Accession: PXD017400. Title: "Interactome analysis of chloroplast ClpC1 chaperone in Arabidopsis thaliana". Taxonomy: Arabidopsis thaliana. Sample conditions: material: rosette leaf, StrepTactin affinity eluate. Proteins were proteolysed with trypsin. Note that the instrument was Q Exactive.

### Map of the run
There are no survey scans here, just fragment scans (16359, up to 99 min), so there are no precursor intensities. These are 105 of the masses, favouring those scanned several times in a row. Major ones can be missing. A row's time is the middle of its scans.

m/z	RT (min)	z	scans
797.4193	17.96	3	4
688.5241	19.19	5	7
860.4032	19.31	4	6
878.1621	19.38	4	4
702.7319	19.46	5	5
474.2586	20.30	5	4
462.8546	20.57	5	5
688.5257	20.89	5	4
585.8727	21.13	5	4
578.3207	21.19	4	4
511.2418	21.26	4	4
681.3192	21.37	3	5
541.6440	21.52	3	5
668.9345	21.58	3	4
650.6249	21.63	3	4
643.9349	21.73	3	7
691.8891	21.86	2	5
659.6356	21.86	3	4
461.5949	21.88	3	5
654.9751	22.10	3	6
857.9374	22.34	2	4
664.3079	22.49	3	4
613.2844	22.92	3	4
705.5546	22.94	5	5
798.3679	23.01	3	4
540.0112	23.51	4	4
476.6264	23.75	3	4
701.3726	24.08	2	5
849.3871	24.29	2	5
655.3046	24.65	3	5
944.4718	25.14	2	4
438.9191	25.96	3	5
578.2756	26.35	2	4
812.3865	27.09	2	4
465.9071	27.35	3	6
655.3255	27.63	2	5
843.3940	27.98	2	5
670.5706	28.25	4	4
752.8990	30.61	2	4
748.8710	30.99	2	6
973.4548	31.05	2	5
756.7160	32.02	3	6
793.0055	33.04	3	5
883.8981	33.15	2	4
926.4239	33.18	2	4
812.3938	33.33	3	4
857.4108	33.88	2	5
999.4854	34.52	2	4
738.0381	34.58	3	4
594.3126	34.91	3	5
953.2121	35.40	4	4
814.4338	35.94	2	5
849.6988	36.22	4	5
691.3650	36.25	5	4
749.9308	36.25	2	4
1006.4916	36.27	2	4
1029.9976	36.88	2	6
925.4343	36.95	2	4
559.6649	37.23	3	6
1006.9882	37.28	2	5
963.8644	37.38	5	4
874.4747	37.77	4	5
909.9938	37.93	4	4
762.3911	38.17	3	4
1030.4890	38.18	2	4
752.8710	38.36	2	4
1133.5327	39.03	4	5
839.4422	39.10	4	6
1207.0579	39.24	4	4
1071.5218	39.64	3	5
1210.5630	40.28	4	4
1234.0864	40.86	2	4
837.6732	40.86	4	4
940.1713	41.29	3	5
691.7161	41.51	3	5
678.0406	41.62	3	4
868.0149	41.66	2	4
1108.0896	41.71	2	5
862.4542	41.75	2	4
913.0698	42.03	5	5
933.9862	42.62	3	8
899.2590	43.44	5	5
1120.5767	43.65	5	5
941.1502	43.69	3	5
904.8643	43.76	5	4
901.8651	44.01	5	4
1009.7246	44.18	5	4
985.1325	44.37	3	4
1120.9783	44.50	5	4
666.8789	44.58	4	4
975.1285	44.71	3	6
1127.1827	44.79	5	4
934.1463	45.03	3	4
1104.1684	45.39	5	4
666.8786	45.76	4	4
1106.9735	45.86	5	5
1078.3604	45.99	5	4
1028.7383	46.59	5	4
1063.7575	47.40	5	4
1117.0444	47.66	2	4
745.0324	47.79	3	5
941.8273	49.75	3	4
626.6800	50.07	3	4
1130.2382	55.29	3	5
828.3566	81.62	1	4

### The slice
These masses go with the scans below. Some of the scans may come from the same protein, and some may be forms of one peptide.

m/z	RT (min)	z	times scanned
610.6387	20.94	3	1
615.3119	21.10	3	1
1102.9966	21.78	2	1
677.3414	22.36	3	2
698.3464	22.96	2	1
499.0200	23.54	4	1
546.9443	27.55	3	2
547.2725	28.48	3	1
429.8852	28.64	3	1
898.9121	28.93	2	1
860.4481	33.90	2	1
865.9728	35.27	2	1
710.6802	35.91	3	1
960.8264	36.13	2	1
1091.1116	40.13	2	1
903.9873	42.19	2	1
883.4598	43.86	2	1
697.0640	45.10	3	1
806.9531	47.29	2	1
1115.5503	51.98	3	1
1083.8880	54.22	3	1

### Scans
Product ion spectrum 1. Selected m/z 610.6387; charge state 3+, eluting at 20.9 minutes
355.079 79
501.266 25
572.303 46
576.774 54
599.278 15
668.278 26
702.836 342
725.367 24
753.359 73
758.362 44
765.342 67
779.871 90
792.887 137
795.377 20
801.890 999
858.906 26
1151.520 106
Peak labels: 801.89: y14++, 702.84: y12++, 792.89: y14-H2O++, 1151.52: y10+, 753.36: y13++, 765.34: y6+, 668.28: y5+, 858.91: y15++
Likeliest peptide: LNPTPRPTTSPC(cam)FEGR
Confidence: 90%
Lower-ranked matches: n/a
Source protein: Probable plastid-lipid-associated protein 13, chloroplastic (PAP13, Q8S9M1)

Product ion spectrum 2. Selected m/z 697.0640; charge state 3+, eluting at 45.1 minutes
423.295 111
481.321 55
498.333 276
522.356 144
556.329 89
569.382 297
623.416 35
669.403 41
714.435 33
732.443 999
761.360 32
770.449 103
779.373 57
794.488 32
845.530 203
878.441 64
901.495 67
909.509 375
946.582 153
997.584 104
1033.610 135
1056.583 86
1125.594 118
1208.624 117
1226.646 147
Peak labels: 732.44: y6+, 909.51: b9+, 569.38: y5+, 498.33: y4+, 845.53: y7+, 946.58: y8+, 1226.65: b12-H2O+, 522.36: b5+, 1033.61: y9+, 1125.59: b11-H2O+, 423.30: b4+, 1056.58: b10+, 481.32: y4-NH3+, 623.42: b6+, 794.49: b8+
Likeliest peptide: VPLIVTGNDFSTLYAPLIR
Confidence: 99%
Lower-ranked matches: n/a
Source protein: Ribulose bisphosphate carboxylase/oxygenase activase, chloroplastic (At1g73110, A0A5S9WTY3)

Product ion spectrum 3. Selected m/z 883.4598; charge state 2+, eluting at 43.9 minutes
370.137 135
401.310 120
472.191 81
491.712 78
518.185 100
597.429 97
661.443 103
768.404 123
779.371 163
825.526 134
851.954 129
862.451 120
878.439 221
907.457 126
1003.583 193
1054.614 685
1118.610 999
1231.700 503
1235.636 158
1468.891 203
Peak labels: none
Likeliest peptide: none found

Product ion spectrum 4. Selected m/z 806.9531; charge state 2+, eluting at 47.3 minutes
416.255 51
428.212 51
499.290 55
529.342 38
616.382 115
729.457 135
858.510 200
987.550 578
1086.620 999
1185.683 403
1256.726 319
Peak labels: 1086.62: y10+, 987.55: y9+, 1185.68: y11+, 1256.73: y12+, 858.51: y8+, 729.46: y7+, 616.38: y6+, 428.21: b5+, 416.26: y4+, 529.34: y5+
Likeliest peptide: GIGEAVVEELSILGAR
Confidence: 99%
Lower-ranked matches: n/a
Source protein: Tropinone reductase homolog At2g29290 (At2g29290, Q9ZW13)

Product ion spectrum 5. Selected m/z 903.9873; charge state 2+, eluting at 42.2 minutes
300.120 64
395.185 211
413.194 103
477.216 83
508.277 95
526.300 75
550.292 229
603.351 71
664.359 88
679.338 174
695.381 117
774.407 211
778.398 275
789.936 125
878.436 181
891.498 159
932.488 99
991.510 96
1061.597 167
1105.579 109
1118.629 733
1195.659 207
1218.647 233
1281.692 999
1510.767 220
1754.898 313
Peak labels: 1281.69: y11+, 1118.63: y10+, 778.40: y6+, 550.29: y4+, 395.19: b4-H2O+, 679.34: y5+, 1061.60: y9+, 891.50: y7+, 789.94: y14++, 508.28: b5-H2O+, 300.12: int. DPS
Likeliest peptide: IDPSIYGGLIVEFQQK
Confidence: 99%
Lower-ranked matches: n/a
Source protein: ATP synthase subunit O, mitochondrial (At5g13450, Q96251)

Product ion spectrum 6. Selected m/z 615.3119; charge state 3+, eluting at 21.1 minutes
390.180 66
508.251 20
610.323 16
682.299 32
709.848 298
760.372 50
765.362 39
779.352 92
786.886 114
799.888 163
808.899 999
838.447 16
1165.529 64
Peak labels: 808.90: y14++, 709.85: y12++, 799.89: y14-H2O++, 779.35: y6+, 390.18: y6++, 1165.53: y10+, 760.37: y13++, 682.30: y5+
Likeliest peptide: LNPTPRPTTSPC(cam)FE(me)GR
Confidence: 30%
Lower-ranked matches: LNPTPRPTTSPC(cam)FEGR(me), 10%; another sequence or form, 60%
Too few site-determining ions to place the modification firmly.
Source protein: Probable plastid-lipid-associated protein 13, chloroplastic (PAP13, Q8S9M1), if the peptide is right

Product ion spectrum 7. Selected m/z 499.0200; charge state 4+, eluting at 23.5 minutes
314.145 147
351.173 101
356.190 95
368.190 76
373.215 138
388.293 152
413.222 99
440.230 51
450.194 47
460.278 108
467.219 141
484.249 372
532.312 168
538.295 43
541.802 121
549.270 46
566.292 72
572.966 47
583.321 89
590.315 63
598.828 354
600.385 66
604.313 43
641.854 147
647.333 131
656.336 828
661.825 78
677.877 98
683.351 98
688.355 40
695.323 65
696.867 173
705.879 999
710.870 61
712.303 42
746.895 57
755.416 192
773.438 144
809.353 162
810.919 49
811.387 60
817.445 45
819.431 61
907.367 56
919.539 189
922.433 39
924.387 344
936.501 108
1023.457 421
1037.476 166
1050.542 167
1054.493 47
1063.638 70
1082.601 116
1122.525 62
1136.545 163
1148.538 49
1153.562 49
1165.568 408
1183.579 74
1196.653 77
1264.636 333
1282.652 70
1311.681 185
Peak labels: 705.88: y11++, 656.34: y10++, 484.25: b5+, 598.83: y9++, 755.42: y12++, 919.54: y7+, 1311.68: y10+, 696.87: y11-H2O++, 388.29: y3+, 314.15: int. ANQ, 467.22: b5-NH3+, 647.33: y10-H2O++, 541.80: y8++, 1082.60: y8+, 460.28: y7++, 356.19: b4+, 583.32: b6+, 1196.65: y9+, 566.29: b6-NH3+, 590.32: y9-NH3++, 819.43: y13++, 746.90: y12-NH3++, 810.92: y13-NH3++, 688.36: b12-H2O++
Likeliest peptide: AVANQVVDNYYRPDLKK
Confidence: 99%
Lower-ranked matches: n/a
Source protein: Large ribosomal subunit protein eL28z (RPL28A, O82204)

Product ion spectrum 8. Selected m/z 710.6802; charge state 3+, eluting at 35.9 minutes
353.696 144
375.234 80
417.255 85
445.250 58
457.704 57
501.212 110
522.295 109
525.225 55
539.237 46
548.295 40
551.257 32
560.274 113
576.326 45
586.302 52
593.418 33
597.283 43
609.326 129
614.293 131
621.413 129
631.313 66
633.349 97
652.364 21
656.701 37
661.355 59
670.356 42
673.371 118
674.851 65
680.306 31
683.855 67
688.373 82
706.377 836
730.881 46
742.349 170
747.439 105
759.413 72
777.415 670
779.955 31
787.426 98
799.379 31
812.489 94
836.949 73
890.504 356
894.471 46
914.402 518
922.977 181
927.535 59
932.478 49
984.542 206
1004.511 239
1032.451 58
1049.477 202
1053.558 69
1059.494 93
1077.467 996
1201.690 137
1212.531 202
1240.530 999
Peak labels: 1240.53: b10+, 1077.47: b9+, 706.38: y6+, 777.42: y7+, 914.40: b8+, 890.50: y8+, 1049.48: a9+, 1212.53: a10+, 742.35: b6+, 353.70: y6++, 614.29: b5+, 609.33: y5+, 560.27: int. PSFLD, 501.21: b4+, 522.30: y4+, 688.37: y6-H2O+, 759.41: y7-H2O+, 1053.56: y9+, 457.70: b8++, 586.30: a5+, 539.24: b9++, 799.38: b7+
Likeliest peptide: SFEHLQGDYYIAPSFLDK
Confidence: 99%
Lower-ranked matches: n/a
Source protein: Ribulose bisphosphate carboxylase/oxygenase activase, chloroplastic (At1g73110, A0A5S9WTY3)

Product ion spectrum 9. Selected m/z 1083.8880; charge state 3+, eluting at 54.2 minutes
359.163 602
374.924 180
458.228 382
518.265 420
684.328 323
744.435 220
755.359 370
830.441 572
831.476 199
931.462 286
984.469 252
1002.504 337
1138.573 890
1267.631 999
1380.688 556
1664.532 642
Peak labels: 1267.63: y11+, 1138.57: y10+, 359.16: b3+, 518.27: y4+, 458.23: b4+, 1002.50: b9+, 684.33: int. PEQTVE, 931.46: b8+, 744.44: y6+, 831.48: y7+
Likeliest peptide: TQEVPQFTAPEQTVEALLESGYSLINEQK
Confidence: 90%
Lower-ranked matches: n/a
Source protein: Ribulose bisphosphate carboxylase/oxygenase activase, chloroplastic (At1g73110, A0A5S9WTY3)

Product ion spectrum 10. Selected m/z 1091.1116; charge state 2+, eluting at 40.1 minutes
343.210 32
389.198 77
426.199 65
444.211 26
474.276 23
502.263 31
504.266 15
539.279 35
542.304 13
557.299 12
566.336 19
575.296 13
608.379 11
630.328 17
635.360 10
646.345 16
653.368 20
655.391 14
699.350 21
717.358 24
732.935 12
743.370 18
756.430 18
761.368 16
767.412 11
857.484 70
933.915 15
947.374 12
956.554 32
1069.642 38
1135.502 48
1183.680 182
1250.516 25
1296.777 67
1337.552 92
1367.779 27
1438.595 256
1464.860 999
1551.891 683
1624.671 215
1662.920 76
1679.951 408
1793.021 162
Peak labels: 1464.86: y14+, 1551.89: y15+, 1679.95: y16+, 1183.68: y11+, 1793.02: y17+, 1662.92: y16-NH3+, 857.48: y8+, 1296.78: y12+, 1069.64: y10+, 956.55: y9+, 343.21: y3+, 502.26: b5+, 1367.78: y13+, 717.36: b7+, 474.28: a5+, 699.35: b7-H2O+, 756.43: y7+, 630.33: b6+, 655.39: y6+, 542.30: y5+, 732.94: y14++, 608.38: int. PAINLV
Likeliest peptide: M(ox)LGALQSPAINLVTTLQAPAR
Confidence: 99%
Lower-ranked matches: n/a
Source protein: Large ribosomal subunit protein uL10c (RPL10, Q9FY50)

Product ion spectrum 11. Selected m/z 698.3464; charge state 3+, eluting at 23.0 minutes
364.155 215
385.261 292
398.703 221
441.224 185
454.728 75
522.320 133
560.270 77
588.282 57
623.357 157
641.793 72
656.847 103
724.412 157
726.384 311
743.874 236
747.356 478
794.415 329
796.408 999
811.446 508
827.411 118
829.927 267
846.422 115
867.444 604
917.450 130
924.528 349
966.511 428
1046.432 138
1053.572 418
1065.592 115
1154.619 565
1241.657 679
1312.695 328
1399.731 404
Peak labels: 1241.66: y11+, 1154.62: y10+, 811.45: y7+, 1053.57: y9+, 1399.73: y13+, 924.53: y8+, 794.42: y15++, 1312.70: y12+, 385.26: y3+, 829.93: y16++, 743.87: y14++, 364.16: b3+, 623.36: y5+, 724.41: y6+, 522.32: y4+, 656.85: y12++
Likeliest peptide: AYEAATSSASTELSTTHPIR
Confidence: 99%
Lower-ranked matches: n/a
Source protein: 14-3-3-like protein GF14 omicron (GRF11, Q9S9Z8)

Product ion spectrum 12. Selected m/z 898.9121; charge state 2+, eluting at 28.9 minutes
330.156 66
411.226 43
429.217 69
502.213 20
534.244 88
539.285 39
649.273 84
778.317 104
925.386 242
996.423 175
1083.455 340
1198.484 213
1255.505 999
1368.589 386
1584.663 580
Peak labels: 1255.51: y11+, 1584.66: y14+, 1368.59: y12+, 1083.46: y9+, 925.39: y7+, 1198.48: y10+, 996.42: y8+, 778.32: y6+, 534.24: y4+, 649.27: y5+, 411.23: b4-H2O+
Likeliest peptide: VISELGDSAFEDQC(cam)GR(me)
Confidence: 60%
Lower-ranked matches: VISELGDSAFED(me)QC(cam)GR, 25%; another sequence or form, 15%
Too few site-determining ions to place the modification firmly.
Source protein: Beta carbonic anhydrase 1, chloroplastic (BCA1, P27140)

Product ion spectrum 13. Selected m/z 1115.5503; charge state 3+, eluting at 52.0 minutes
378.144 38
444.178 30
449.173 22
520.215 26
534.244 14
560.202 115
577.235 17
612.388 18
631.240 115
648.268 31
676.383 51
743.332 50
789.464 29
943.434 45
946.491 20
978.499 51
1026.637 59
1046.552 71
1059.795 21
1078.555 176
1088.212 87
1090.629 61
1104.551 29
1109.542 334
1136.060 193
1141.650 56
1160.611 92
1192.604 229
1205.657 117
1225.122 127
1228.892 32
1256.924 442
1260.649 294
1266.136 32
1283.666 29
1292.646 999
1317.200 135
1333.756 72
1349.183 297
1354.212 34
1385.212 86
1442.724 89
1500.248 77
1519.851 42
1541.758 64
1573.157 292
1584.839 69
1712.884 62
Peak labels: 1292.65: y22++, 1109.54: precursor-H2O+++, 1349.18: y23++, 1260.65: y22-CH4SO++, 1192.60: y20++, 1136.06: y19++, 1078.56: y18++, 1205.66: y10+, 560.20: b5-NH3+, 631.24: b6-NH3+, 1160.61: y20-CH4SO++, 1333.76: y11+, 1046.55: y18-CH4SO++, 1712.88: y14+, 1090.63: y9+, 1026.64: y9-CH4SO+, 676.38: y5+, 978.50: y16++, 743.33: b7-H2O+, 943.43: b9-H2O+, 1519.85: y13-CH4SO+, 648.27: b6+, 789.46: y6+, 946.49: y16-CH4SO++, 612.39: y5-CH4SO+, 577.24: b5+
Likeliest peptide: QAFDDAIAELDSLNEESYKDSTLIM(ox)QLLR
Confidence: 90%
Lower-ranked matches: n/a
Source protein: 14-3-3-like protein GF14 epsilon (GRF10, P48347)

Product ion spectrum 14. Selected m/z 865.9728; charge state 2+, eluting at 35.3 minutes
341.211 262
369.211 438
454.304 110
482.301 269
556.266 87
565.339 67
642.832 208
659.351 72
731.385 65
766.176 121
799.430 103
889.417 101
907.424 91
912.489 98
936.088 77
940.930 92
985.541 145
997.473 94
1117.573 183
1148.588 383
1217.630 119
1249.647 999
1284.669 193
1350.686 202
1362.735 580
Peak labels: 1249.65: y11+, 1362.74: y12+, 369.21: b4+, 1148.59: y10+, 482.30: b5+, 985.54: y9+, 454.30: a5+, 799.43: y7+, 565.34: b6-H2O+
Likeliest peptide: SPALLTYSVDNNLVPK
Confidence: 90%
Lower-ranked matches: n/a
Source protein: Transcription termination factor MTEF1, chloroplastic (MTERF1, Q84X53)

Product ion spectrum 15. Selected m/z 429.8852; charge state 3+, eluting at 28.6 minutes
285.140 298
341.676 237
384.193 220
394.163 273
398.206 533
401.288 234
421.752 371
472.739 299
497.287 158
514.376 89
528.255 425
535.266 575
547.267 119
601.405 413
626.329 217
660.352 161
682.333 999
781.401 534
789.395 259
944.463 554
Peak labels: 682.33: y5+, 535.27: y4+, 944.46: y7+, 781.40: y6+, 398.21: y3+, 528.26: y8-H2O++, 472.74: y7++, 394.16: int. TEY, 341.68: y5++, 497.29: int. VFHL, 547.27: int. YVFH
Likeliest peptide: LTEYVFHLEH
Confidence: 99%
Lower-ranked matches: n/a
Source protein: COP9 signalosome complex subunit 8 (CSN8, P43255)

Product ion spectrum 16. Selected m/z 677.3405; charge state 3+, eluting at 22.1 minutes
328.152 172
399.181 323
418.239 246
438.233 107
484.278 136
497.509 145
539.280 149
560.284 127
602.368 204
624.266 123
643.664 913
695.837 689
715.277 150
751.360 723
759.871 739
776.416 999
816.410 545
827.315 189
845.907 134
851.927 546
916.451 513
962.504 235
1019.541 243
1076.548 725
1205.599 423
Peak labels: 776.42: y6+, 759.87: y14++, 1076.55: y10+, 751.36: y14-NH3++, 695.84: y13++, 851.93: y16++, 816.41: y15++, 916.45: y17++, 1205.60: y11+, 399.18: b4+, 418.24: y3+, 1019.54: y9+, 962.50: y8+, 602.37: y5+, 328.15: b3+, 539.28: int. PEALQ
Likeliest peptide: TPEALQGQEGGSVC(pam)ALKDR
Confidence: 75%
Lower-ranked matches: another sequence or form, 25%
Source protein: Aluminum induced protein with YGL and LRDR motifs (At3g22850, Q9LIL3), if the peptide is right

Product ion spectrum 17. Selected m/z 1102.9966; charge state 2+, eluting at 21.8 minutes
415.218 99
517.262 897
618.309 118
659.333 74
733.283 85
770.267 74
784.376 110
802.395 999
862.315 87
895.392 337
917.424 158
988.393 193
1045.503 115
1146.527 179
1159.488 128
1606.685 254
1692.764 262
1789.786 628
Peak labels: 802.40: y8+, 517.26: y5+, 1789.79: y17+, 895.39: y17++, 1146.53: y11+, 917.42: y9+, 618.31: y6+, 784.38: y8-H2O+, 415.22: b4+
Likeliest peptide: VSIDPSSENETQDPSTPGESK as its M+1 isotope
Confidence: 90%
Lower-ranked matches: n/a
Source protein: Transport protein particle (TRAPP) component (TRAPPC6, Q9CAW4)

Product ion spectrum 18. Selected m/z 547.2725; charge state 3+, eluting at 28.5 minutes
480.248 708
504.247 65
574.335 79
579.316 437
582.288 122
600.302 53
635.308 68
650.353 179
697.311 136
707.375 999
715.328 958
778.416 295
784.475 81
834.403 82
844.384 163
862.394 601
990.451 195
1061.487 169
Peak labels: 707.38: y7+, 715.33: b6+, 480.25: y4+, 862.39: b7+, 579.32: y5+, 778.42: y8+, 990.45: b9+, 650.35: y6+, 1061.49: b10+, 844.38: b7-H2O+, 697.31: b6-H2O+, 582.29: b5-H2O+, 834.40: a7+, 600.30: b5+
Likeliest peptide: KLENN(deam)DFAGAVFEGK
Confidence: 60%
Lower-ranked matches: KLEN(deam)NDFAGAVFEGK, 35%
Too few site-determining ions to place the modification firmly.
Source protein: Large ribosomal subunit protein uL10c (RPL10, Q9FY50)

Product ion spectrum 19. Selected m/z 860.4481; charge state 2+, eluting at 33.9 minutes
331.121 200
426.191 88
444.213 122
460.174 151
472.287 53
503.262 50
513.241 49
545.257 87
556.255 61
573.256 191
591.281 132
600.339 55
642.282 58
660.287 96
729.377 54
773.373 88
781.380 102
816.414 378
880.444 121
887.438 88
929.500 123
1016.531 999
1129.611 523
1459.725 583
Peak labels: 1016.53: y9+, 1459.73: y13+, 1129.61: y10+, 816.41: y7+, 591.28: b5+, 929.50: y8+, 444.21: int. LSNE, 600.34: y5+, 729.38: y6+
Likeliest peptide: FLSNEISISEQDIPK
Confidence: 99%
Lower-ranked matches: n/a
Source protein: Transcription termination factor MTEF1, chloroplastic (MTERF1, Q84X53)

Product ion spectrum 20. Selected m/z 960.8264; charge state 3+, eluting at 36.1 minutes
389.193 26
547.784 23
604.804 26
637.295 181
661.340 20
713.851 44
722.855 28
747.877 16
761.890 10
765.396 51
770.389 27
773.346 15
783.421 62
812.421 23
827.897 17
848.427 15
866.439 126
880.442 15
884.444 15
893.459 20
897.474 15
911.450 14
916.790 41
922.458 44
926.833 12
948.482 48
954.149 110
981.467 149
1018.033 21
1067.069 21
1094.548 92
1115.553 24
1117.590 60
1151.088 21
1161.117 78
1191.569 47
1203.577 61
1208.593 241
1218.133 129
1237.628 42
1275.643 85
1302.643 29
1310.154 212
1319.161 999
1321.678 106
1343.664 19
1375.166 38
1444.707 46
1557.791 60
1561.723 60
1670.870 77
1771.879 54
Peak labels: 1208.59: y10+, 981.47: y8+, 1321.68: y11+, 1094.55: y9+, 1191.57: y10-NH3+, 604.80: y10++, 547.78: y9++, 1018.03: y17++, 661.34: y11++, 893.46: b16++, 884.44: b16-H2O++, 848.43: y14-NH3++
Likeliest peptide: QGVEKMDGPPKFLMLNLNEIESSFR as its M+1 isotope
Confidence: 60%
Lower-ranked matches: another sequence or form, 40%
Source protein: hypothetical protein (AT9943_LOCUS7936, A0A7G2E9Q5), if the peptide is right

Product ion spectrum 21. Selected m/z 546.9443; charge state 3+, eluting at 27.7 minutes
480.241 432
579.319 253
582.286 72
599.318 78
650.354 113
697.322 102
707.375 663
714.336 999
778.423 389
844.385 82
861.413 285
Peak labels: 714.34: b6+, 707.38: y7+, 480.24: y4+, 778.42: y8+, 861.41: b7+, 579.32: y5+, 650.35: y6+, 697.32: b6-NH3+, 844.39: b7-NH3+, 599.32: b5+, 582.29: b5-NH3+
Likeliest peptide: KLENNDFAGAVFEGK
Confidence: 99%
Lower-ranked matches: n/a
Source protein: Large ribosomal subunit protein uL10c (RPL10, Q9FY50)

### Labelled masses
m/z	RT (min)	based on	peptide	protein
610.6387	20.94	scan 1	LNPTPRPTTSPC(cam)FEGR	PAP13
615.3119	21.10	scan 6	LNPTPRPTTSPC(cam)FE(me)GR (only a guess)	PAP13, if the peptide is right
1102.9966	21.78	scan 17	VSIDPSSENETQDPSTPGESK as its M+1 isotope	TRAPPC6
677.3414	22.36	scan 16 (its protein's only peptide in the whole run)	TPEALQGQEGGSVC(pam)ALKDR (uncertain)	Aluminum induced protein with YGL and LRDR motifs (Q9LIL3), if the peptide is right (rests on one peptide)
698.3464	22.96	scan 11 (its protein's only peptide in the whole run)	AYEAATSSASTELSTTHPIR	GRF11 (rests on one peptide)
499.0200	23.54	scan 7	AVANQVVDNYYRPDLKK	RPL28A
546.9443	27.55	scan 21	KLENNDFAGAVFEGK	RPL10
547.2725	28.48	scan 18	KLENN(deam)DFAGAVFEGK (site uncertain)	RPL10
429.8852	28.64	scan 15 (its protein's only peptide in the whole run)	LTEYVFHLEH	CSN8 (rests on one peptide)
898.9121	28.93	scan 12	VISELGDSAFEDQC(cam)GR(me) (site uncertain)	BCA1
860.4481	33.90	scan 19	FLSNEISISEQDIPK	MTERF1
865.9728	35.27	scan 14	SPALLTYSVDNNLVPK	MTERF1
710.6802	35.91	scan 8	SFEHLQGDYYIAPSFLDK	Ribulose bisphosphate carboxylase/oxygenase activase, chloroplastic (A0A5S9WTY3)
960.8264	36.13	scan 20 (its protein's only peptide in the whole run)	QGVEKMDGPPKFLMLNLNEIESSFR as its M+1 isotope (uncertain)	hypothetical protein (A0A7G2E9Q5), if the peptide is right (rests on one peptide)
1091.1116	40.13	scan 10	M(ox)LGALQSPAINLVTTLQAPAR	RPL10
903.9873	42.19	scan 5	IDPSIYGGLIVEFQQK	At5g13450
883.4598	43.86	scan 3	not assigned	-
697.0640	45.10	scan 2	VPLIVTGNDFSTLYAPLIR	Ribulose bisphosphate carboxylase/oxygenase activase, chloroplastic (A0A5S9WTY3)
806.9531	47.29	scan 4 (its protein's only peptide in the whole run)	GIGEAVVEELSILGAR	At2g29290 (rests on one peptide)
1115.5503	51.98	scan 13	QAFDDAIAELDSLNEESYKDSTLIM(ox)QLLR	GRF10
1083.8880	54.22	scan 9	TQEVPQFTAPEQTVEALLESGYSLINEQK	Ribulose bisphosphate carboxylase/oxygenase activase, chloroplastic (A0A5S9WTY3)

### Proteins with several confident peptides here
- Scans 2, 8 and 9: 3 peptides of Ribulose bisphosphate carboxylase/oxygenase activase, chloroplastic (At1g73110, A0A5S9WTY3). These scans cover residues 128-145, 285-303 and 387-415 of its 432 residues.
- Scans 10, 18 and 21: 2 peptides of Large ribosomal subunit protein uL10c (RPL10, Q9FY50). These scans cover residues 144-158 and 181-201 of its 220 residues.
- Scans 14 and 19: 2 peptides of Transcription termination factor MTEF1, chloroplastic (MTERF1, Q84X53). These scans cover residues 107-121 and 197-212 of its 284 residues.